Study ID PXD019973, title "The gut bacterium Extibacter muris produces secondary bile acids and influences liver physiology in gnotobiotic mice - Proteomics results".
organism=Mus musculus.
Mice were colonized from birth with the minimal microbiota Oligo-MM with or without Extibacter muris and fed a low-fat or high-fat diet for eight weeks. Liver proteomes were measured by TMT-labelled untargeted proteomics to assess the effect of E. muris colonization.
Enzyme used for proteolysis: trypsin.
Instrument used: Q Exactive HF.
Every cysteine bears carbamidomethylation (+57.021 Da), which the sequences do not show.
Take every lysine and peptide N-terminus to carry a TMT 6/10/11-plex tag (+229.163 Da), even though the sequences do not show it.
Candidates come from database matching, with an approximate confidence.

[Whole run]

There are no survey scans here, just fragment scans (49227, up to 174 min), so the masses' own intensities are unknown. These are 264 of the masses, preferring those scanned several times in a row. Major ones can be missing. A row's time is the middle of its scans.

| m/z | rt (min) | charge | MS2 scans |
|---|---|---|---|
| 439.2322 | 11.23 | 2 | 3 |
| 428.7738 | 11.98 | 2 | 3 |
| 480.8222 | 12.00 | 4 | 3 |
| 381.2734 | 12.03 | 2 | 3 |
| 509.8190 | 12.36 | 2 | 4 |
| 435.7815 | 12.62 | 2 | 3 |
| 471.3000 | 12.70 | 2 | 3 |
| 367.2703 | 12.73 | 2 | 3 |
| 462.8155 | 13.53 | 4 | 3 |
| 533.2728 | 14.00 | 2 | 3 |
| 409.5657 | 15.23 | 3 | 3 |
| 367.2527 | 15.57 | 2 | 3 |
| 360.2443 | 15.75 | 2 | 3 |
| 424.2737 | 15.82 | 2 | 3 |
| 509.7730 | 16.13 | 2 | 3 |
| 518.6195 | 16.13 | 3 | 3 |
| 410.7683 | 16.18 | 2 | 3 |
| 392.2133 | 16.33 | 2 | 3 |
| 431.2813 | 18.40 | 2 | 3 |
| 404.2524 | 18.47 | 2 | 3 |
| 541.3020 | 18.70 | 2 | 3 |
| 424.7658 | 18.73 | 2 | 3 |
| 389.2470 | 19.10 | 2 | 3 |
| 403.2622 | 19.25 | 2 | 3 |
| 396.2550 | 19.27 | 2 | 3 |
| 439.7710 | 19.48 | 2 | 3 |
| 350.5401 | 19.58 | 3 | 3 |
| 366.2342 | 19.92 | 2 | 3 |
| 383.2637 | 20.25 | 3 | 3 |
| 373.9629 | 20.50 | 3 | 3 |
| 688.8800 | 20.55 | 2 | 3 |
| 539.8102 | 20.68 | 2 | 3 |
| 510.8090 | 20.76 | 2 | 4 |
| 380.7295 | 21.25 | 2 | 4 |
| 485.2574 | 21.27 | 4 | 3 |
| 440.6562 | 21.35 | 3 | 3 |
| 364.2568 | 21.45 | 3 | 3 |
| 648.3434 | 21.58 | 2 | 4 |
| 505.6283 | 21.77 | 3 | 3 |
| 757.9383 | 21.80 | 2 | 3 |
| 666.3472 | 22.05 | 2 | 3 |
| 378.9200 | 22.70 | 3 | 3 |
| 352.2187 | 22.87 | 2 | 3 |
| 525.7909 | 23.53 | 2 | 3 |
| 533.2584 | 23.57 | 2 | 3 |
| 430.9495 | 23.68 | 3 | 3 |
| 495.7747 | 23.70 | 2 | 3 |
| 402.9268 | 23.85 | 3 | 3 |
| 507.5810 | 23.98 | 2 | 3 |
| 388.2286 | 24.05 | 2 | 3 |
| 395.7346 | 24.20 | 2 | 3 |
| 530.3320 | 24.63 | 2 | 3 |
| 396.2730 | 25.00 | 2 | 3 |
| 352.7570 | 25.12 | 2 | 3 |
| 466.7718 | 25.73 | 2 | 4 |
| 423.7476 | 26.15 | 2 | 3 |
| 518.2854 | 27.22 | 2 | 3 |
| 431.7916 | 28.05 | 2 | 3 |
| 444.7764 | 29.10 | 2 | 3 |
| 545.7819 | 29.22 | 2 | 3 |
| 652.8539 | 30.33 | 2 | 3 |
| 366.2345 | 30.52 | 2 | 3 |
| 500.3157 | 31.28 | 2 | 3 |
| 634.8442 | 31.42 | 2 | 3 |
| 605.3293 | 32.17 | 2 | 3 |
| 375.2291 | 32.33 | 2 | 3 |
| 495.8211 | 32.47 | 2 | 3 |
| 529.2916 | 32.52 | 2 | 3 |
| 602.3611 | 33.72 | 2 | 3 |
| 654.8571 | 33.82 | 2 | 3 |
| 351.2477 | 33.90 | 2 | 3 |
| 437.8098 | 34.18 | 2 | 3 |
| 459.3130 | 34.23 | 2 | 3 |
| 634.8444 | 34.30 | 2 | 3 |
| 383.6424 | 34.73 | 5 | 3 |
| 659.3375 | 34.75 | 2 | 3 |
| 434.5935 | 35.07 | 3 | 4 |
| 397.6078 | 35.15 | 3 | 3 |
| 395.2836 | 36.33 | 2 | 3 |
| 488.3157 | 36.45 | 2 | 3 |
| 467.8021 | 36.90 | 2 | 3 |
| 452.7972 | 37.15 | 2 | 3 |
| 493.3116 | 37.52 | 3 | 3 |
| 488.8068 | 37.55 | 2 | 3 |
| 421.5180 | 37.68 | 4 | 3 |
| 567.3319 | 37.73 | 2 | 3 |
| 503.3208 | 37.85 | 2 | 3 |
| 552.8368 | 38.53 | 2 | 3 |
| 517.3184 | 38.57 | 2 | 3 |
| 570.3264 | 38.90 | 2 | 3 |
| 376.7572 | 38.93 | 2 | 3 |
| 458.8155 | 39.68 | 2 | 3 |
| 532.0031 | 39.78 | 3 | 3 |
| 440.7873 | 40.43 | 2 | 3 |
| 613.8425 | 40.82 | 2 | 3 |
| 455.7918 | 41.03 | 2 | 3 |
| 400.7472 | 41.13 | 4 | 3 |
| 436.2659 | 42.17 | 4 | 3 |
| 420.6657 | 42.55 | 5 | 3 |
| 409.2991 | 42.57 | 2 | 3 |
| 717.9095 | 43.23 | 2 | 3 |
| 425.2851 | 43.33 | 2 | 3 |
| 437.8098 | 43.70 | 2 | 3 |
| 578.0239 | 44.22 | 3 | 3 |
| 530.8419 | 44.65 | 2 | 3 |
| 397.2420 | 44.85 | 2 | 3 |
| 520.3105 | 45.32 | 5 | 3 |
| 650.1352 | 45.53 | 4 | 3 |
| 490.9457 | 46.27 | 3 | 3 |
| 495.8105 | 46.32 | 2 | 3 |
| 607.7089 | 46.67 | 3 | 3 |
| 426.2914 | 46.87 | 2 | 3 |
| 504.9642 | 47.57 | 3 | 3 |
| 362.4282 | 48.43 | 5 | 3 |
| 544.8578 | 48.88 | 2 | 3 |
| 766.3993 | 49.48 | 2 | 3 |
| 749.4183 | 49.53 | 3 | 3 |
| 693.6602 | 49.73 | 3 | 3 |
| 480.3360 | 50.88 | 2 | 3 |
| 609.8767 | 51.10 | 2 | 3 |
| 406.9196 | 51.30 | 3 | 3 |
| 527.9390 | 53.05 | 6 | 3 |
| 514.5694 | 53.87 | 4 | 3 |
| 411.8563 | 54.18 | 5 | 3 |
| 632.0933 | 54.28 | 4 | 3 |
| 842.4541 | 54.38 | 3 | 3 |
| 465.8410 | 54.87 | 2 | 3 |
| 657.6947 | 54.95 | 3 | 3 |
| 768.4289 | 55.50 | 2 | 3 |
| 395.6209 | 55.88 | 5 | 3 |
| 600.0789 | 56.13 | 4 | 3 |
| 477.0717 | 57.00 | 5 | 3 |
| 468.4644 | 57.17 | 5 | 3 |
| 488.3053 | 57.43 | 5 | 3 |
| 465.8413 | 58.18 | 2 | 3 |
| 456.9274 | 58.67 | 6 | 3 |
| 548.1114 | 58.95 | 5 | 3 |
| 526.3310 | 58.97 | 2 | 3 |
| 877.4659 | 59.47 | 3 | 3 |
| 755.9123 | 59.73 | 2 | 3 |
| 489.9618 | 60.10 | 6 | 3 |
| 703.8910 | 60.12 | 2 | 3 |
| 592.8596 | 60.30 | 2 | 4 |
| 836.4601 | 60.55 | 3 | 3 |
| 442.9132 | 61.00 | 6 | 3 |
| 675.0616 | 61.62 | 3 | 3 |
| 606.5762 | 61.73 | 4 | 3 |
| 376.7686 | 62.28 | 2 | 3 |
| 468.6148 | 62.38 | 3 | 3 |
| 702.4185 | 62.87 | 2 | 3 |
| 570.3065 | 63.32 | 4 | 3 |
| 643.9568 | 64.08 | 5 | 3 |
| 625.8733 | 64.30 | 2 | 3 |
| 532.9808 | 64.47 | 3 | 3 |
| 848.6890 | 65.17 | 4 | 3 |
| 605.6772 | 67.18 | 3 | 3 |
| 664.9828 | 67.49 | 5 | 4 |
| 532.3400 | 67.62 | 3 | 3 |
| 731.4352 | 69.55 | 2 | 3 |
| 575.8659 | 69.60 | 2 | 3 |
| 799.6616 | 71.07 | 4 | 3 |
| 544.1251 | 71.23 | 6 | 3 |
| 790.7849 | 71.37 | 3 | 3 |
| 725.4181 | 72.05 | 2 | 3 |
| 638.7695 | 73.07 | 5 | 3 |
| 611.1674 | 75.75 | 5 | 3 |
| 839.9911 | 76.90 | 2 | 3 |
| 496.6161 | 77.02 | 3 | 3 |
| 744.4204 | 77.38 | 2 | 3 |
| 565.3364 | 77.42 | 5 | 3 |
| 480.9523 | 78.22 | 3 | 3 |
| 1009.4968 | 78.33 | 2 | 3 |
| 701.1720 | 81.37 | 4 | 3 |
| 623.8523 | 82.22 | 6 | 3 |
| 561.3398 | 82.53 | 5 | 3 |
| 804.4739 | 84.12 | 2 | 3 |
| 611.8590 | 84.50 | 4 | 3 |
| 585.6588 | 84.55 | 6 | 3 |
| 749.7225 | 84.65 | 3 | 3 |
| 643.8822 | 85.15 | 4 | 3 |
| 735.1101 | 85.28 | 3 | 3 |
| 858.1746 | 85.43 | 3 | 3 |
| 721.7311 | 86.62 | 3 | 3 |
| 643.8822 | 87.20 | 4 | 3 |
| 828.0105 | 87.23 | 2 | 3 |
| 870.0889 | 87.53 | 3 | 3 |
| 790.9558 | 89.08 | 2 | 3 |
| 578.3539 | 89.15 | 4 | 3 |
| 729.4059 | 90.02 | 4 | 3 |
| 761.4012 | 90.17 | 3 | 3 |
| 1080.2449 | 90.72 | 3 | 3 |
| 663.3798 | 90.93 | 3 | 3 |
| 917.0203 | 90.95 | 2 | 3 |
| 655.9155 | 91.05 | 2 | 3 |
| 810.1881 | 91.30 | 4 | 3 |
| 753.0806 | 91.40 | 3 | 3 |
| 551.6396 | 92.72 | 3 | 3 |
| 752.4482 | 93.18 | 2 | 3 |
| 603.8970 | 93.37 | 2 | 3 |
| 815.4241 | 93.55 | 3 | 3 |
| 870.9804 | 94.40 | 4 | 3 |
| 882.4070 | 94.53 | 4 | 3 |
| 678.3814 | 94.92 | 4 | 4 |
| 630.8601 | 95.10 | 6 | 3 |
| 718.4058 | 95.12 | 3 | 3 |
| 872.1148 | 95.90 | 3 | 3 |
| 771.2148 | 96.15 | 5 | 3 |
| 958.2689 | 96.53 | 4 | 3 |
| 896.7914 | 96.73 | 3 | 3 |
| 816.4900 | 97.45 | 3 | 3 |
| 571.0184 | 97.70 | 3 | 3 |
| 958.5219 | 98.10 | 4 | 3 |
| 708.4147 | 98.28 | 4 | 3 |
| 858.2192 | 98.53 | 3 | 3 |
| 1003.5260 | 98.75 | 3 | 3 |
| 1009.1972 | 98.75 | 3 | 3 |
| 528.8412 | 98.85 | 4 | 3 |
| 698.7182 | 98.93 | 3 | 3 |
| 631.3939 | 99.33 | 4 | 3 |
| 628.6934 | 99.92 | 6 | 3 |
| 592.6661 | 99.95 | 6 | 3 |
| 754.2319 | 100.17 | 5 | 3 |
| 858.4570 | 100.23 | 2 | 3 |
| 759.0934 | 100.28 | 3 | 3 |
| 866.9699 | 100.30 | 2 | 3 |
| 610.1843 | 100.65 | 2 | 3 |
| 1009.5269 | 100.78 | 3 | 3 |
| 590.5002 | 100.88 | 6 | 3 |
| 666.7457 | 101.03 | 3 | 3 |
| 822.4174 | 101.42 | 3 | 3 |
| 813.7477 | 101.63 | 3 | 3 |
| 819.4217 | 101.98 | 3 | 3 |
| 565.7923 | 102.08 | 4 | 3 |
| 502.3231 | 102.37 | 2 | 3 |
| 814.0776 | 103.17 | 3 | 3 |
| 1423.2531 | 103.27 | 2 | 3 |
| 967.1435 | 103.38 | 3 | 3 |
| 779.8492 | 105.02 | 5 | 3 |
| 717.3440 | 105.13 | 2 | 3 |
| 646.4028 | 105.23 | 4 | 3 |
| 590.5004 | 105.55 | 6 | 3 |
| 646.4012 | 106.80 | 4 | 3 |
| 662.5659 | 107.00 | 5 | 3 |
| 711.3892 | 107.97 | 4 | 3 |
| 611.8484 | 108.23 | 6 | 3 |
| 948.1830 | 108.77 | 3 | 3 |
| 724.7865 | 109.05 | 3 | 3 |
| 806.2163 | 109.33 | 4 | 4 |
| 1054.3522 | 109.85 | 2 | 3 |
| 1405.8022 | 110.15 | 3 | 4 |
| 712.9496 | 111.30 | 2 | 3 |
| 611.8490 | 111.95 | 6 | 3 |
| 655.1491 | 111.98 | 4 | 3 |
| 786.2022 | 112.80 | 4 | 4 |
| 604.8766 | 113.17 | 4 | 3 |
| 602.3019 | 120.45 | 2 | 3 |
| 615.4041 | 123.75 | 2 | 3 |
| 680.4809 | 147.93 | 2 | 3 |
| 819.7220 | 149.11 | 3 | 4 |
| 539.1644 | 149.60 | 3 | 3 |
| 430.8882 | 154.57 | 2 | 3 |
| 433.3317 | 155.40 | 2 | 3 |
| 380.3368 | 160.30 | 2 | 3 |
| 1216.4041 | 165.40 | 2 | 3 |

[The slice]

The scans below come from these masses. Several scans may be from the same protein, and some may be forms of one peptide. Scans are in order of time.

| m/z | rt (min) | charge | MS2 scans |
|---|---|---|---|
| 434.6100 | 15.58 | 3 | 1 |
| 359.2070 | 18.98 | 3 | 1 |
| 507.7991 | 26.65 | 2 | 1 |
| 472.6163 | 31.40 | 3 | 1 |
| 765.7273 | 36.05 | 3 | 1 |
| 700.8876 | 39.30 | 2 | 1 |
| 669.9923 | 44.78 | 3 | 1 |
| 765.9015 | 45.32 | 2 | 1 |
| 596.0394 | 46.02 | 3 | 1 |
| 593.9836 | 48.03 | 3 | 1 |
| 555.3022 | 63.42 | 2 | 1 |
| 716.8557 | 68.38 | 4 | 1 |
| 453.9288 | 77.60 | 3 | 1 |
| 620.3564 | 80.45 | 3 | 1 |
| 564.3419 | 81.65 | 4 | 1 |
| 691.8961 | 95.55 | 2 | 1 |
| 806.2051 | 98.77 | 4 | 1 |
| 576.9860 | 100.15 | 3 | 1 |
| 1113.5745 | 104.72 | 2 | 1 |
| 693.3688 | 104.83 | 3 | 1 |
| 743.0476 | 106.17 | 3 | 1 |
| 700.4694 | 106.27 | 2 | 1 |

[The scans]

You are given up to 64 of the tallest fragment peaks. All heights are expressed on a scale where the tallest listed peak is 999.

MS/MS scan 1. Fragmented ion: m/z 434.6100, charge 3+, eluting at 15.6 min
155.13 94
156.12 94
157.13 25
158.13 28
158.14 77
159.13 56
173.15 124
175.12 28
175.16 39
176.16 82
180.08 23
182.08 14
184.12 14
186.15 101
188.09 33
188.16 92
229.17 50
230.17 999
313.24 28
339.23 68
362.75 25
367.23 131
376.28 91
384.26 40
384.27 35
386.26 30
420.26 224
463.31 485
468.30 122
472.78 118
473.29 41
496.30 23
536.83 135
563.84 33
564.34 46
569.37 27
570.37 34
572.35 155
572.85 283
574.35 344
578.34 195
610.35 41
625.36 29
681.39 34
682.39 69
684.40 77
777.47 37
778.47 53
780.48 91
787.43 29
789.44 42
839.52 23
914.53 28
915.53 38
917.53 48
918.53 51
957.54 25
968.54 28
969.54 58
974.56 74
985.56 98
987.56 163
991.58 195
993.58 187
Matched peaks: none made
Rank 1: no confident match

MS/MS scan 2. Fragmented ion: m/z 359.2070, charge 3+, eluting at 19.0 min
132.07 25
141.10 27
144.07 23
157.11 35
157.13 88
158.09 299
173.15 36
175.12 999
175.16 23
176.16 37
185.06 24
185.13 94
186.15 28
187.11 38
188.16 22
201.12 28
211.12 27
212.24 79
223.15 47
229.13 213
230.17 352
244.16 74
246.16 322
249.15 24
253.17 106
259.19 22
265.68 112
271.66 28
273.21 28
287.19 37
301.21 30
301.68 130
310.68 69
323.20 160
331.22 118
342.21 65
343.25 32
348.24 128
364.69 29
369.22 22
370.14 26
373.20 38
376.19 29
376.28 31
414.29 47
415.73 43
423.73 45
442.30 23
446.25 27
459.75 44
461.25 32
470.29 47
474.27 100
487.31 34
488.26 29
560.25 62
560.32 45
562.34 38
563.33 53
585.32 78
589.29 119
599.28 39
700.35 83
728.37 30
Matched peaks: {"175.12": "y1 +R", "246.16": "y2 +A", "474.27": "y4 +DL", "589.29": "y5 +D", "373.20": "y6^2 +R", "331.22": "b1 +T", "244.16": "b2^2 +R", "301.68": "b3^2 +D", "415.73": "b5^2 +DL", "157.11": "y1-H2O", "158.09": "y1-NH3", "229.13": "y2-NH3", "342.21": "y3-NH3", "728.37": "y6-NH3", "364.69": "y6-NH3^2", "470.29": "b2-NH3", "585.32": "b3-NH3", "700.35": "b4-NH3", "157.13": "internal LA-CO", "185.13": "internal LA", "230.17": "cleaved tag"}
Rank 1: TRDDLAR (confidence 0.99)
Source protein: Glutathione S-transferase A3 (Gsta3, P30115)

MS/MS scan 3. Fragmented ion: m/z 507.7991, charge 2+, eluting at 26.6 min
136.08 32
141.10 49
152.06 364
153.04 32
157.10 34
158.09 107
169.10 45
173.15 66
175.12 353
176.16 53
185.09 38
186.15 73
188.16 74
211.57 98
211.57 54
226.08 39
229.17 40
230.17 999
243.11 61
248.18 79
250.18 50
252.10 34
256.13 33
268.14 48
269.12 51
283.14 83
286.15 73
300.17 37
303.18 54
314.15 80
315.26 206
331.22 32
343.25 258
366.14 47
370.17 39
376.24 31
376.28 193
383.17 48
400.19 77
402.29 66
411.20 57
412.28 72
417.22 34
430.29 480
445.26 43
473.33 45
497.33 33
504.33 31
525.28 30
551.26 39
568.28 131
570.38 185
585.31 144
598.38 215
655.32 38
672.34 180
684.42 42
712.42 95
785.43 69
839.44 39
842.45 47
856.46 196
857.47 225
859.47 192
Matched peaks: {"175.12": "y1 +R", "303.18": "y2 +Q", "417.22": "y3 +N", "585.31": "y5 +PA", "672.34": "y6 +S", "343.25": "b1 +L", "430.29": "b2 +S", "598.38": "b4 +PA", "712.42": "b5 +N", "158.09": "y1-NH3", "286.15": "y2-NH3", "400.19": "y3-NH3", "568.28": "y5-NH3", "655.32": "y6-NH3", "412.28": "b2-H2O", "315.26": "a1", "402.29": "a2", "570.38": "a4", "684.42": "a5", "256.13": "internal SPA", "283.14": "internal PAN", "370.17": "internal SPAN", "411.20": "internal PANQ", "230.17": "cleaved tag"}
Rank 1: LSPANQR (confidence 0.98)
Source protein: Transcription intermediary factor 1-beta (Trim28, Q62318)

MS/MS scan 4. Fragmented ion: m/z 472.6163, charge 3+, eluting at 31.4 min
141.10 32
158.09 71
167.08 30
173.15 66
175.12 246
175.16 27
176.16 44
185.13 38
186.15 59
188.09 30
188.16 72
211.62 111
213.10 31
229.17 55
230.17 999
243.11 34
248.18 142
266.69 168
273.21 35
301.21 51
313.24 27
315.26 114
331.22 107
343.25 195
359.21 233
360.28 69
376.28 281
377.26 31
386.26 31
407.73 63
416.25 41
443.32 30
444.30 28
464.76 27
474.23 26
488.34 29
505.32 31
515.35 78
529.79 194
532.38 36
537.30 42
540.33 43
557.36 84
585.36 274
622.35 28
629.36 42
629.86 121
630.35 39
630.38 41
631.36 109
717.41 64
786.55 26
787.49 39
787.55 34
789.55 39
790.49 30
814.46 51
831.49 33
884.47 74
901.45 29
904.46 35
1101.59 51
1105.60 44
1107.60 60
Matched peaks: {"376.28": "y1 +K", "532.38": "y2 +R", "266.69": "y2^2", "831.49": "y5 +PSD", "416.25": "y5^2", "537.30": "y7^2 +QN", "343.25": "b1 +L", "585.36": "b3 +QN", "884.47": "b6 +PSD", "515.35": "y2-NH3", "630.38": "y3-NH3", "717.41": "y4-NH3", "814.46": "y5-NH3", "407.73": "y5-NH3^2", "464.76": "y6-NH3^2", "315.26": "a1", "443.32": "a2", "557.36": "a3", "230.17": "cleaved tag"}
Rank 1: LQNPSDRK (confidence 0.95)
Source protein: Vesicle-associated membrane protein-associated protein A (Vapa, Q9WV55)

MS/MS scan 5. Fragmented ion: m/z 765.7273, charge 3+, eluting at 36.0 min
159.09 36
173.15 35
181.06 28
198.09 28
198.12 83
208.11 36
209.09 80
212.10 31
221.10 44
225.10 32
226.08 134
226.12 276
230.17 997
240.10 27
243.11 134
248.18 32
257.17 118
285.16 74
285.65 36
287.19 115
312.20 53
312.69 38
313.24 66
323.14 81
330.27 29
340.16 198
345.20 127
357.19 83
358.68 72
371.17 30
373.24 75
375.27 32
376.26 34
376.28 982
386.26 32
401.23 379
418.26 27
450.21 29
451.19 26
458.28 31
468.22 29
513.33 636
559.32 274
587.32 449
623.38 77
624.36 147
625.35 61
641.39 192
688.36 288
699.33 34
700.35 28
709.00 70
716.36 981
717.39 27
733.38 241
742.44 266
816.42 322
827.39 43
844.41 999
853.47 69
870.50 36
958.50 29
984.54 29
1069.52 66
Matched peaks: {"376.28": "y1 +K", "513.33": "y2 +H", "257.17": "y2^2", "641.39": "y3 +Q", "742.44": "y4 +T", "870.50": "y5 +Q", "984.54": "y6 +N", "287.19": "b1 +G", "401.23": "b2 +N", "587.32": "b3 +W", "716.36": "b4 +E", "844.41": "b5 +Q", "1069.52": "b7 +PQ", "623.38": "y3-H2O", "624.36": "y3-NH3", "312.69": "y3-NH3^2", "853.47": "y5-NH3", "699.33": "b4-NH3", "827.39": "b5-NH3", "373.24": "a2", "559.32": "a3", "688.36": "a4", "816.42": "a5", "198.12": "internal QP-CO", "226.12": "internal QP", "243.11": "internal QN", "340.16": "internal PQN", "371.17": "internal QNQ", "468.22": "internal QPQN", "159.09": "immonium W", "230.17": "cleaved tag"}
Rank 1: GNWEQPQNQNQTQHK (confidence 0.99)
Source protein: Ubiquitin-associated protein 2-like (Ubap2l, Q80X50)

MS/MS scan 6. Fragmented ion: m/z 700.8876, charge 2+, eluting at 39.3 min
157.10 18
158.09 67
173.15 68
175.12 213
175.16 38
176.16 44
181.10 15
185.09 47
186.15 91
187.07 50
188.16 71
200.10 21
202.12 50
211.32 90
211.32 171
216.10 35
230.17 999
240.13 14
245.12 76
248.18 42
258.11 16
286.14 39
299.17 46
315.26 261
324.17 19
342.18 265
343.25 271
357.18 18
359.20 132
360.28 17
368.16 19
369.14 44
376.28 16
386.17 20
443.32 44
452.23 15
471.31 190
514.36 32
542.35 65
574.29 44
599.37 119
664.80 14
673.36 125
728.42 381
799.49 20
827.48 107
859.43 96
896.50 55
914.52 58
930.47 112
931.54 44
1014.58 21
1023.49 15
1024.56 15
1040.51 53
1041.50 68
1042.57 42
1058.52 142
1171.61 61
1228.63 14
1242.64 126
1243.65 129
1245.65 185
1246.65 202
Matched peaks: {"175.12": "y1 +R", "359.20": "y3 +PS", "574.29": "y5 +SQ", "673.36": "y6 +V", "859.43": "y8 +GE", "930.47": "y9 +A", "1058.52": "y10 +Q", "343.25": "b1 +I", "471.31": "b2 +Q", "542.35": "b3 +A", "599.37": "b4 +G", "728.42": "b5 +E", "827.48": "b6 +V", "914.52": "b7 +S", "1042.57": "b8 +Q", "158.09": "y1-NH3", "245.12": "y2-NH3", "342.18": "y3-NH3", "1040.51": "y10-H2O", "1041.50": "y10-NH3", "896.50": "b7-H2O", "1024.56": "b8-H2O", "315.26": "a1", "443.32": "a2", "514.36": "a3", "799.49": "a6", "1014.58": "a8", "157.10": "internal PS-CO", "185.09": "internal PS", "187.07": "internal GE", "200.10": "internal QA", "216.10": "internal SQ", "258.11": "internal AGE", "286.14": "internal GEV", "357.18": "internal AGEV", "386.17": "internal QAGE", "230.17": "cleaved tag"}
Rank 1: IQAGEVSQPSR (confidence 0.99)
Source protein: Partner of Y14 and mago (Pym1, Q8CHP5)

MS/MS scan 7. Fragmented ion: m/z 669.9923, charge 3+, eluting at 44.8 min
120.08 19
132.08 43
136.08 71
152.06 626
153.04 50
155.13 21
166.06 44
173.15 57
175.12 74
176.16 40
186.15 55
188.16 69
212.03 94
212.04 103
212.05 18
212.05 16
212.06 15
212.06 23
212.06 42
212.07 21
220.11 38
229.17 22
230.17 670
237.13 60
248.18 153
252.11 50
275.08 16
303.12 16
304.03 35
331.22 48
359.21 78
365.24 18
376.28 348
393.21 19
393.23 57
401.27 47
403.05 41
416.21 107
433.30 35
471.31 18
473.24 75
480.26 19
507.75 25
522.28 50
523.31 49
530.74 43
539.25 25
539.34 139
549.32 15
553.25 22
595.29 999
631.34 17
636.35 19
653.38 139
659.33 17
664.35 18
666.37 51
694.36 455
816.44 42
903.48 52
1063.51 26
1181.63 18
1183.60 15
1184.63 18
Matched peaks: {"376.28": "y1 +K", "539.34": "y2 +Y", "653.38": "y3 +N", "816.44": "y4 +Y", "903.48": "y5 +S", "1063.51": "y6 +C", "539.25": "y11^3", "393.23": "b1 +Y", "480.26": "b2 +S", "595.29": "b3 +D", "694.36": "b4 +V", "416.21": "b5^2 +H", "473.24": "b6^2 +N", "553.25": "b7^2 +C", "636.35": "y3-NH3", "365.24": "a1", "666.37": "a4", "237.13": "internal VH", "252.11": "internal HN", "275.08": "internal NC", "136.08": "immonium Y", "230.17": "cleaved tag"}
Rank 1: YSDVHNCSYNYK (confidence 0.99)
Source protein: AN1-type zinc finger protein 6 (Zfand6, Q9DCH6)

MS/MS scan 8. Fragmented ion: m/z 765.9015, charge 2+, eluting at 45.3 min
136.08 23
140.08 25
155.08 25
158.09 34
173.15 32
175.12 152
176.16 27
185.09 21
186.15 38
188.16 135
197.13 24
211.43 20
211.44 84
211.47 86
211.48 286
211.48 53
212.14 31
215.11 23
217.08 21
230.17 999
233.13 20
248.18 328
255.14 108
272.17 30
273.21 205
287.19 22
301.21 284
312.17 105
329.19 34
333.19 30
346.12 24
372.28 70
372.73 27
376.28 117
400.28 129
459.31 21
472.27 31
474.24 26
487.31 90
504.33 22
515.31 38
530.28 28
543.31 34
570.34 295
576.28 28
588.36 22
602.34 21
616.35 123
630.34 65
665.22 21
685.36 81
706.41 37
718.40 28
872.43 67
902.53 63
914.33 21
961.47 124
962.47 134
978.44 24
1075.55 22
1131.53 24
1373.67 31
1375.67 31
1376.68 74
Matched peaks: {"175.12": "y1 +R", "272.17": "y2 +P", "329.19": "y3 +G", "570.34": "y5 +LQ", "685.36": "y6 +D", "1131.53": "y10", "301.21": "b1 +A", "400.28": "b2 +V", "487.31": "b3 +S", "616.35": "b4 +E", "961.47": "b7 +TED", "158.09": "y1-NH3", "255.14": "y2-NH3", "312.17": "y3-NH3", "273.21": "a1", "372.28": "a2", "459.31": "a3", "588.36": "a4", "346.12": "internal TED", "230.17": "cleaved tag", "962.47": "b7 isotope"}
Rank 1: AVSETEDLQGPR (confidence 0.99)
Source protein: AN1-type zinc finger protein 6 (Zfand6, Q9DCH6)
Probable co-eluting peptide: GQGASPVAMQK [z=2] - y1 376.28, b3 472.27, y2 504.33, b4 543.31, b5 630.34, y4 706.41, y6 902.53

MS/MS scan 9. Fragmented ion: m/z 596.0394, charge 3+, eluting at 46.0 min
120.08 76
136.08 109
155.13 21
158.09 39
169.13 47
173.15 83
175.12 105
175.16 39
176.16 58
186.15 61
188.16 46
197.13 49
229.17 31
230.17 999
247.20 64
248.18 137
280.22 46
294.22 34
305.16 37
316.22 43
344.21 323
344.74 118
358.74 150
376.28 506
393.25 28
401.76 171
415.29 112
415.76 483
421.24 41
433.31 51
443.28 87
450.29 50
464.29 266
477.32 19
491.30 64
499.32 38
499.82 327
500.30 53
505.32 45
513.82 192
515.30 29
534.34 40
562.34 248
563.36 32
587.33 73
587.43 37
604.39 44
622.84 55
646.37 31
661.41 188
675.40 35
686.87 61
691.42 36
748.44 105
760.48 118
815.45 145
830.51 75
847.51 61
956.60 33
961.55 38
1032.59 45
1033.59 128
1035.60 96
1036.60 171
Matched peaks: {"376.28": "y1 +K", "505.32": "y2 +E", "562.34": "y3 +G", "661.41": "y4 +V", "760.48": "y5 +V", "956.60": "y7 +PV", "587.43": "b1 +K", "294.22": "b1^2", "358.74": "b2^2 +E", "830.51": "b3 +N", "415.76": "b3^2", "464.29": "b4^2 +P", "513.82": "b5^2 +V", "563.36": "b6^2 +V", "230.17": "cleaved tag"}
Rank 1: KENPVVVGEK (confidence 0.99)
Source protein: AN1-type zinc finger protein 6 (Zfand6, Q9DCH6)
Probable co-eluting peptide: NVGSLDK [z=2] - b2 443.28, y2 491.30, b3 500.30, b4 587.33, y3 604.39, y4 691.42, y5 748.44, b6 815.45, y6 847.51

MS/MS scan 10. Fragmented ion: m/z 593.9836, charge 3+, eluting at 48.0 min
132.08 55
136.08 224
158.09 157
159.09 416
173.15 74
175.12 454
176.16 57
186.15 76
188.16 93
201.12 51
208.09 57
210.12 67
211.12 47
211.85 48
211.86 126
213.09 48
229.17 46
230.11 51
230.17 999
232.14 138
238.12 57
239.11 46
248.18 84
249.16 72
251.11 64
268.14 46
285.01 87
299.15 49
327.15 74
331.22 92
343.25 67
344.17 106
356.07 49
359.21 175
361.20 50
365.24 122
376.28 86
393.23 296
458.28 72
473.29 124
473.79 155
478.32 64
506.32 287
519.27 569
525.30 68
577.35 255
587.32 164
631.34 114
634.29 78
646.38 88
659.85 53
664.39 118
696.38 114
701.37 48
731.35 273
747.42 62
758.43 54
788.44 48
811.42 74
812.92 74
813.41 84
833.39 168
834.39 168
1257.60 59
Matched peaks: {"175.12": "y1 +R", "361.20": "y2 +W", "519.27": "y4 +GT", "634.29": "y5 +D", "731.35": "y6 +P", "393.23": "b1 +Y", "506.32": "b2 +I", "577.35": "b3 +A", "664.39": "b4 +S", "525.30": "b7^2 +TQR", "631.34": "b9^2 +PD", "659.85": "b10^2 +G", "158.09": "y1-NH3", "344.17": "y2-NH3", "1257.60": "y11-NH3", "646.38": "b4-H2O", "747.42": "b5-H2O", "701.37": "b11-H2O^2", "365.24": "a1", "478.32": "a2", "213.09": "internal PD", "230.11": "internal TQ", "136.08": "immonium Y", "159.09": "immonium W", "230.17": "cleaved tag"}
Rank 1: YIASTQRPDGTWR (confidence 0.99)
Source protein: Partner of Y14 and mago (Pym1, Q8CHP5)

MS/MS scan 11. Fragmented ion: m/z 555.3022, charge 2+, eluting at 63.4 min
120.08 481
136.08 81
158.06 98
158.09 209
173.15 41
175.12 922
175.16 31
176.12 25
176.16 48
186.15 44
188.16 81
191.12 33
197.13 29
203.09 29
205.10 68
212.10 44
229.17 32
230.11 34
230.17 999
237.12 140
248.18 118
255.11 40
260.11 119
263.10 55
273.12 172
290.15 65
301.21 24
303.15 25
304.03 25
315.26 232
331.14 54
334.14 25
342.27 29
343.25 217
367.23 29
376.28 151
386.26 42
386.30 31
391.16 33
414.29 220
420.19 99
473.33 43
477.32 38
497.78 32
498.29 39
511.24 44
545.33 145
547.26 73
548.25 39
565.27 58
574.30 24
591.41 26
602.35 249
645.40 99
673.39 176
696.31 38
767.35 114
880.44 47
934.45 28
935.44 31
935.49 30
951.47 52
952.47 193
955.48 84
Matched peaks: {"175.12": "y1 +R", "290.15": "y2 +D", "565.27": "y5 +GAF", "696.31": "y6 +M", "767.35": "y7 +A", "343.25": "b1 +I", "414.29": "b2 +A", "545.33": "b3 +M", "602.35": "b4 +G", "673.39": "b5 +A", "935.49": "b7 +FD", "158.09": "y1-NH3", "273.12": "y2-NH3", "420.19": "y3-NH3", "548.25": "y5-NH3", "315.26": "a1", "386.30": "a2", "645.40": "a5", "203.09": "internal AM", "260.11": "internal AMG", "263.10": "internal FD", "331.14": "internal AMGA", "334.14": "internal AFD", "391.16": "internal GAFD", "120.08": "immonium F", "230.17": "cleaved tag"}
Rank 1: IAMGAFDR (confidence 0.99)
Source protein: Medium-chain specific acyl-CoA dehydrogenase, mitochondrial (Acadm, P45952)

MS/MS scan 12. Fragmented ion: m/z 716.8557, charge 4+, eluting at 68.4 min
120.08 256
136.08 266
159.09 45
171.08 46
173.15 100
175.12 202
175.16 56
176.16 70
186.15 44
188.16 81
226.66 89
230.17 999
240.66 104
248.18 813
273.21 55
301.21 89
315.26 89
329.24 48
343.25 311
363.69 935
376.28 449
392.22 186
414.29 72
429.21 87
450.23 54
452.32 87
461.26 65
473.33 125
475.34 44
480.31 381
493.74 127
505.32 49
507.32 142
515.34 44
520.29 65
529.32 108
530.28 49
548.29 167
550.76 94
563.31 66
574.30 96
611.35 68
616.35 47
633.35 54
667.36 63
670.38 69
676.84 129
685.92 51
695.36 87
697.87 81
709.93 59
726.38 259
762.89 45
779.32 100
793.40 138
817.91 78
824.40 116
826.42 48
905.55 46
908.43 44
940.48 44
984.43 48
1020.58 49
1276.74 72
Matched peaks: {"175.12": "y1 +R", "450.23": "y4 +SST", "563.31": "y5 +I", "793.40": "y7 +TE", "908.43": "y8 +D", "633.35": "y9^2 +K", "697.87": "y10^2 +E", "826.42": "y12^2 +QE", "343.25": "b1 +L", "480.31": "b2 +H", "240.66": "b2^2", "611.35": "b3 +M", "726.38": "b4 +D", "363.69": "b4^2", "429.21": "b5^2 +M", "493.74": "b6^2 +E", "550.76": "b7^2 +N", "817.91": "y12-NH3^2", "315.26": "a1", "452.32": "a2", "230.17": "cleaved tag"}
Rank 1: LHMDMENLQEEKDTEISSTR (confidence 0.90)
Source protein: Sarcolemmal membrane-associated protein (Slmap, Q3URD3)
Probable co-eluting peptide: AIDSLSIEK [z=2] - y1 376.28, b2 414.29, y2 505.32, b3 529.32, b4 616.35, y6 905.55, y7 1020.58

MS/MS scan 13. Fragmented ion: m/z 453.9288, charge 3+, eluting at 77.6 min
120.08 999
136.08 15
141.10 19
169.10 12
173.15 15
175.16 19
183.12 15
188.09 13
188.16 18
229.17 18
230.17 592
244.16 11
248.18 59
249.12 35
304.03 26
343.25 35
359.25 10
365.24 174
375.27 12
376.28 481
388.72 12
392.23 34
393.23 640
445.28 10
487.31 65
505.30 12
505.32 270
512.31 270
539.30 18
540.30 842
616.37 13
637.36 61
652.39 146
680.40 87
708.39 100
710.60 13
Matched peaks: {"376.28": "y1 +K", "505.32": "y2 +E", "652.39": "y3 +F", "393.23": "b1 +Y", "540.30": "b2 +F", "637.36": "b3 +P", "708.39": "b4 +A", "359.25": "y1-NH3", "487.31": "y2-H2O", "244.16": "y2-H2O^2", "365.24": "a1", "512.31": "a2", "680.40": "a4", "141.10": "internal PA-CO", "169.10": "internal PA", "120.08": "immonium F", "136.08": "immonium Y", "230.17": "cleaved tag"}
Rank 1: YFPAFEK (confidence 0.99)
Source protein: Glutathione S-transferase A3 (Gsta3, P30115)

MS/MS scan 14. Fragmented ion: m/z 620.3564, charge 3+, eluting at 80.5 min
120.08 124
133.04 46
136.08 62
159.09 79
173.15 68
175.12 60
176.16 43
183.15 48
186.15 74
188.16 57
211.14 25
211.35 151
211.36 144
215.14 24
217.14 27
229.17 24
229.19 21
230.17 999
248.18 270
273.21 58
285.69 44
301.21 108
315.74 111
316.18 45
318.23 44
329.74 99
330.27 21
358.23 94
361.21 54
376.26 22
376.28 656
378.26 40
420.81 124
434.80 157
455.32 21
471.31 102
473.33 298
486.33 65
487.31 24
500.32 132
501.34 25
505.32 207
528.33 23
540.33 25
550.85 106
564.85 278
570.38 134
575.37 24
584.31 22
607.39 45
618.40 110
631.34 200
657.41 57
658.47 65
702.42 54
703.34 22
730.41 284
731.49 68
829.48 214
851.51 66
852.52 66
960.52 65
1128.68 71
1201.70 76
Matched peaks: {"376.28": "y1 +K", "473.33": "y2 +P", "570.38": "y3 +P", "285.69": "y3^2", "657.41": "y4 +S", "358.23": "b1 +Q", "471.31": "b2 +I", "631.34": "b3 +C", "730.41": "b4 +V", "829.48": "b5 +V", "960.52": "b6 +M", "455.32": "y2-H2O", "702.42": "a4", "133.04": "immonium C(cam)", "230.17": "cleaved tag"}
Rank 1: QICVVMLESPPK (confidence 0.99)
Source protein: Poly(rC)-binding protein 2 (Pcbp2, Q61990) (or a close relative)

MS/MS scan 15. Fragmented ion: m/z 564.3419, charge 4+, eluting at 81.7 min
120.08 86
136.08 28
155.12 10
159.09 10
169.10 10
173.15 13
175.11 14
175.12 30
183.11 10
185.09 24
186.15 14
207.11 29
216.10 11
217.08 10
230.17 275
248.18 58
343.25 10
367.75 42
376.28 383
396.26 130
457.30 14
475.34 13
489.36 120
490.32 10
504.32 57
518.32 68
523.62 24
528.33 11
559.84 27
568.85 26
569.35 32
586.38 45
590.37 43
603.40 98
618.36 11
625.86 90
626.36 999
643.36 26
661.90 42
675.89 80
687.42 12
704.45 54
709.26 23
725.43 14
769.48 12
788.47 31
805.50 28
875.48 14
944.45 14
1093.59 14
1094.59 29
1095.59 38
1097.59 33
Matched peaks: {"376.28": "y1 +K", "489.36": "y2 +L", "603.40": "y3 +N", "704.45": "y4 +T", "805.50": "y5 +T", "367.75": "b2^2 +FK", "396.26": "b3^2 +G", "518.32": "b5^2 +PF", "568.85": "b6^2 +T", "626.36": "b7^2 +D", "675.89": "b8^2 +V", "725.43": "b9^2 +V", "586.38": "y3-NH3", "687.42": "y4-NH3", "788.47": "y5-NH3", "216.10": "internal TN", "217.08": "internal TD", "120.08": "immonium F", "230.17": "cleaved tag", "569.35": "b6^2 isotope"}
Rank 1: FKGPFTDVVTTNLK (confidence 0.99)
Source protein: Vesicle-associated membrane protein-associated protein A (Vapa, Q9WV55)

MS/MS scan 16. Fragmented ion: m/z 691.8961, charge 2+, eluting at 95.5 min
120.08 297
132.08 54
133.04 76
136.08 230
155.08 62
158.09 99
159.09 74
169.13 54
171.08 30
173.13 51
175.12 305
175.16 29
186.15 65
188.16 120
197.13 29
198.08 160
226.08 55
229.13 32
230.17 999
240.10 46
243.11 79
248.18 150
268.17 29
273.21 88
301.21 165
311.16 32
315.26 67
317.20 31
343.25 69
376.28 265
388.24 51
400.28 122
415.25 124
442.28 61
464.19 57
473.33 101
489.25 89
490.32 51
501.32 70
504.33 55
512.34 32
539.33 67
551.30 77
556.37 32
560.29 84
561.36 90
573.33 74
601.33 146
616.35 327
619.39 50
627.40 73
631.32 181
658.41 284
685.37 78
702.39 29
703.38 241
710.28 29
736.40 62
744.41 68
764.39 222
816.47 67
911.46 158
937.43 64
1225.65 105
Matched peaks: {"175.12": "y1 +R", "619.39": "y5", "301.21": "b1 +A", "415.25": "b2 +N", "601.33": "b3 +W", "764.39": "b4 +Y", "911.46": "b5 +F", "158.09": "y1-NH3", "229.13": "y2-NH3", "273.21": "a1", "573.33": "a3", "736.40": "a4", "464.19": "internal NWY", "120.08": "immonium F", "136.08": "immonium Y", "159.09": "immonium W", "230.17": "cleaved tag"}
Rank 1: ANWYFLLAR (confidence 0.99)
Source protein: Medium-chain specific acyl-CoA dehydrogenase, mitochondrial (Acadm, P45952)

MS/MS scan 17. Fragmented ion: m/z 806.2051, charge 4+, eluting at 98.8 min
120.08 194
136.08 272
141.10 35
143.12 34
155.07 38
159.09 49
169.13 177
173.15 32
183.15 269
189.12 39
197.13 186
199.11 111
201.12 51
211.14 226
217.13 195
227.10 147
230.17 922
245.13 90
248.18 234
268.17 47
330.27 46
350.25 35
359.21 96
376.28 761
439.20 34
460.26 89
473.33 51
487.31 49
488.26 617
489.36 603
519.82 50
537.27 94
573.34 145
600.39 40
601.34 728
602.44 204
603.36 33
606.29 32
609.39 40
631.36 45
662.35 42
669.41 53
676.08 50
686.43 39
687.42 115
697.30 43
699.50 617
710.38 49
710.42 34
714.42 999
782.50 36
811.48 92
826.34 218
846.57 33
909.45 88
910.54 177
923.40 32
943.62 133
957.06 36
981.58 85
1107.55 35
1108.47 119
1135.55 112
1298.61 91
Matched peaks: {"376.28": "y1 +K", "489.36": "y2 +I", "602.44": "y3 +L", "699.50": "y4 +P", "350.25": "y4^2", "846.57": "y5 +F", "943.62": "y6 +P", "359.21": "b1 +E", "488.26": "b2 +E", "601.34": "b3 +I", "714.42": "b4 +I", "811.48": "b5 +P", "910.54": "b6 +V", "981.58": "b7 +A", "460.26": "a2", "573.34": "a3", "686.43": "a4", "169.13": "internal PV-CO", "183.15": "internal IP-CO", "197.13": "internal PV", "199.11": "internal PE-CO", "211.14": "internal IP", "217.13": "internal PF-CO", "227.10": "internal PE", "245.13": "internal PF", "268.17": "internal PVA", "631.36": "internal KSGE", "120.08": "immonium F", "136.08": "immonium Y", "230.17": "cleaved tag"}
Rank 1: EEIIPVAPEYDKSGEYPFPLIK (confidence 0.99)
Source protein: Medium-chain specific acyl-CoA dehydrogenase, mitochondrial (Acadm, P45952)

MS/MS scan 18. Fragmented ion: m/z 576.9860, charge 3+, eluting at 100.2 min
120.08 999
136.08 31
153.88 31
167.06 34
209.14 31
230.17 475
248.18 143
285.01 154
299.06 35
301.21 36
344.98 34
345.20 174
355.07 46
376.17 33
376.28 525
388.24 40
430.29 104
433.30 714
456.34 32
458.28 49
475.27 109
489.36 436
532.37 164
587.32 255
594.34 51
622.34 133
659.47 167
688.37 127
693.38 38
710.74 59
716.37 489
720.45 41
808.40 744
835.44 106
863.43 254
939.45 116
Matched peaks: {"376.28": "y1 +K", "489.36": "y2 +L", "659.47": "y4 +GI", "301.21": "b1 +A", "388.24": "b2 +S", "475.27": "b3 +S", "622.34": "b4 +F", "693.38": "b5 +A", "808.40": "b6 +D", "939.45": "b7 +M", "594.34": "a4", "120.08": "immonium F", "230.17": "cleaved tag"}
Rank 1: ASSFADMMGILK (confidence 0.99)
Source protein: Mitochondrial fission regulator 1-like (Mtfr1l, Q9CWE0)

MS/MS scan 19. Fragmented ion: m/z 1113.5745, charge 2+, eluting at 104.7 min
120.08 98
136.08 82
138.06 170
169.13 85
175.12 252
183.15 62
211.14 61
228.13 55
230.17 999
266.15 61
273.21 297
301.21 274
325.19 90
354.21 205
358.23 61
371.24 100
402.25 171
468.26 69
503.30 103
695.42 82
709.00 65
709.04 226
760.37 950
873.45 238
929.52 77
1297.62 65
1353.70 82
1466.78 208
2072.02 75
Matched peaks: {"175.12": "y1 +R", "371.24": "y3 +PV", "695.42": "y6 +PLN", "929.52": "y8 +FS", "1353.70": "y11 +YNF", "1466.78": "y12 +I", "301.21": "b1 +A", "402.25": "b2 +T", "760.37": "b5 +END", "873.45": "b6 +I", "1297.62": "b9 +YNF", "354.21": "y3-NH3", "468.26": "y4-NH3", "273.21": "a1", "503.30": "a3", "183.15": "internal PL-CO", "211.14": "internal PL", "228.13": "internal LN", "325.19": "internal PLN", "120.08": "immonium F", "136.08": "immonium Y", "230.17": "cleaved tag"}
Rank 1: ATENDIYNFFSPLNPVR (confidence 0.99)
Source protein: Heterogeneous nuclear ribonucleoprotein F (Hnrnpf, Q9Z2X1) (or a close relative)

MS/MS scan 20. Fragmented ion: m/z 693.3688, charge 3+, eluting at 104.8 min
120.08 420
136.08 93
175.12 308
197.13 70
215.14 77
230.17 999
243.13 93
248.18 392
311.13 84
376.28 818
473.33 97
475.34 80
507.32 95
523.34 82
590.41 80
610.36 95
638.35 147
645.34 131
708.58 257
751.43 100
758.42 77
Matched peaks: none made
Rank 1: unknown

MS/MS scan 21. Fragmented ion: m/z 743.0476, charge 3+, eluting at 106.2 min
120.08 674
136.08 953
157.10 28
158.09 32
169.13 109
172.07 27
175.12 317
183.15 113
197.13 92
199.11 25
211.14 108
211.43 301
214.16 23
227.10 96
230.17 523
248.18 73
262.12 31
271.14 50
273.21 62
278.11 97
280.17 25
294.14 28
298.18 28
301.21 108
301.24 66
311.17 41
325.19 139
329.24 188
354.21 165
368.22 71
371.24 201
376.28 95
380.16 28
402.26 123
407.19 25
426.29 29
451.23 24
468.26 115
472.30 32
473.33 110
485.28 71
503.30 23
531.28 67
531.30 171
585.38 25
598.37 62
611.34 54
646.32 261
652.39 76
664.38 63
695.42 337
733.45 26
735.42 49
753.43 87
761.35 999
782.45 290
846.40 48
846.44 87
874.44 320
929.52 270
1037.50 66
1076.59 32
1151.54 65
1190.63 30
Compared with scan 19, this peptide measures about 0.99 Da heavier. Recurring here: that scan's b1, b2, y1, y3, y6 and y8. Moved by the same mass: that scan's b5 to 761.35, b6 to 874.44.
Matched peaks: {"175.12": "y1 +R", "371.24": "y3 +PV", "485.28": "y4 +N", "598.37": "y5 +L", "695.42": "y6 +P", "782.45": "y7 +S", "929.52": "y8 +F", "1076.59": "y9 +F", "1190.63": "y10 +N", "301.21": "b1 +A", "402.26": "b2 +T", "531.30": "b3 +E", "646.32": "b4 +N(+0.98)", "761.35": "b5 +D", "874.44": "b6 +I", "1037.50": "b7 +Y", "1151.54": "b8 +N", "158.09": "y1-NH3", "354.21": "y3-NH3", "468.26": "y4-NH3", "273.21": "a1", "503.30": "a3", "846.44": "a6", "169.13": "internal PV-CO", "183.15": "internal PL-CO", "197.13": "internal PV", "211.14": "internal PL", "262.12": "internal NF", "278.11": "internal YN", "280.17": "internal SPL-H2O", "298.18": "internal SPL", "311.17": "internal NPV", "325.19": "internal PLN", "120.08": "immonium F", "136.08": "immonium Y", "230.17": "cleaved tag"}
Rank 1: ATEN(+0.98)DIYNFFSPLNPVR (confidence 0.99)
Source protein: Heterogeneous nuclear ribonucleoprotein F (Hnrnpf, Q9Z2X1) (or a close relative)

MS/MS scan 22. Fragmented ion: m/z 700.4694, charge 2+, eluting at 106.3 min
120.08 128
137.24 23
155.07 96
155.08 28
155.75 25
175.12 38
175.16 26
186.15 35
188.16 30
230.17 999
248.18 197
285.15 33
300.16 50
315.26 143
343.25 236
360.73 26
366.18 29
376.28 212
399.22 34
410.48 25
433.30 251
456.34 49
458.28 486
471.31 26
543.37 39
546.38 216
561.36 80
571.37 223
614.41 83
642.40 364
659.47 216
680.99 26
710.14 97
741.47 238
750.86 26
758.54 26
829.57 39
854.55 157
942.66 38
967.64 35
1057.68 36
Matched peaks: {"376.28": "y1 +K", "433.30": "y2 +G", "546.38": "y3 +L", "659.47": "y4 +L", "758.54": "y5 +V", "829.57": "y6 +A", "942.66": "y7 +L", "1057.68": "y8 +D", "343.25": "b1 +I", "458.28": "b2 +D", "571.37": "b3 +L", "642.40": "b4 +A", "741.47": "b5 +V", "854.55": "b6 +L", "967.64": "b7 +L", "315.26": "a1", "543.37": "a3", "614.41": "a4", "300.16": "internal DLA", "399.22": "internal DLAV", "230.17": "cleaved tag"}
Rank 1: IDLAVLLGK (confidence 0.99)
Source protein: Ubiquitin-associated protein 2-like (Ubap2l, Q80X50)

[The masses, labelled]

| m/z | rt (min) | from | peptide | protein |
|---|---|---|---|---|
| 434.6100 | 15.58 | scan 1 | unknown | - |
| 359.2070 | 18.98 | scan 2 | TRDDLAR | Gsta3 |
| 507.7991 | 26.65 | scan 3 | LSPANQR | Trim28 |
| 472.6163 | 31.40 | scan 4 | LQNPSDRK | Vapa |
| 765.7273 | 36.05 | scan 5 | GNWEQPQNQNQTQHK | Ubap2l |
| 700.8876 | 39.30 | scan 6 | IQAGEVSQPSR | Pym1 |
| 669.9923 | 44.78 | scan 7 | YSDVHNCSYNYK | Zfand6 |
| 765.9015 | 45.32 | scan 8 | AVSETEDLQGPR | Zfand6 |
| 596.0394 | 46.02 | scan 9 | KENPVVVGEK | Zfand6 |
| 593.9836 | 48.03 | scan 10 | YIASTQRPDGTWR | Pym1 |
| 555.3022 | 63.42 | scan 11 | IAMGAFDR | Acadm |
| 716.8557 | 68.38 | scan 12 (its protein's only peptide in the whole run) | LHMDMENLQEEKDTEISSTR | Slmap (rests on one peptide) |
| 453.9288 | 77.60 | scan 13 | YFPAFEK | Gsta3 |
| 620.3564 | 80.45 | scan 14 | QICVVMLESPPK | Pcbp2 (or a close relative) |
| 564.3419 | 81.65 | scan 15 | FKGPFTDVVTTNLK | Vapa |
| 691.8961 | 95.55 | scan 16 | ANWYFLLAR | Acadm |
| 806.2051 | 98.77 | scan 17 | EEIIPVAPEYDKSGEYPFPLIK | Acadm |
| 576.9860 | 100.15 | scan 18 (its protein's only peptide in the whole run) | ASSFADMMGILK | Mtfr1l (rests on one peptide) |
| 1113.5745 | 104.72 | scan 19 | ATENDIYNFFSPLNPVR | Hnrnpf (or a close relative) |
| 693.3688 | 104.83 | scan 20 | unknown | - |
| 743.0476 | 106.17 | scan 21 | ATEN(+0.98)DIYNFFSPLNPVR | Hnrnpf (or a close relative) |
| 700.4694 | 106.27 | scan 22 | IDLAVLLGK | Ubap2l |

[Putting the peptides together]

- Scans 2 and 13: 2 peptides of Glutathione S-transferase A3 (Gsta3, P30115). These scans cover residues 37-43 and 132-138 of its 221 residues.
- Scans 4 and 15: 2 peptides of Vesicle-associated membrane protein-associated protein A (Vapa, Q9WV55). These scans cover residues 25-46 of its 249 residues.
- Scans 5 and 22: 2 peptides of Ubiquitin-associated protein 2-like (Ubap2l, Q80X50). These scans cover residues 12-26 and 302-310 of its 1107 residues.
- Scans 6 and 10: 2 peptides of Partner of Y14 and mago (Pym1, Q8CHP5). These scans cover residues 15-27 and 170-180 of its 203 residues.
- Scans 7, 8 and 9: 3 peptides of AN1-type zinc finger protein 6 (Zfand6, Q9DCH6). These scans cover residues 113-124, 190-201 and 210-219 of its 223 residues.
- Scans 11, 16 and 17: 3 peptides of Medium-chain specific acyl-CoA dehydrogenase, mitochondrial (Acadm, P45952). These scans cover residues 58-79, 198-206 and 272-279 of its 421 residues.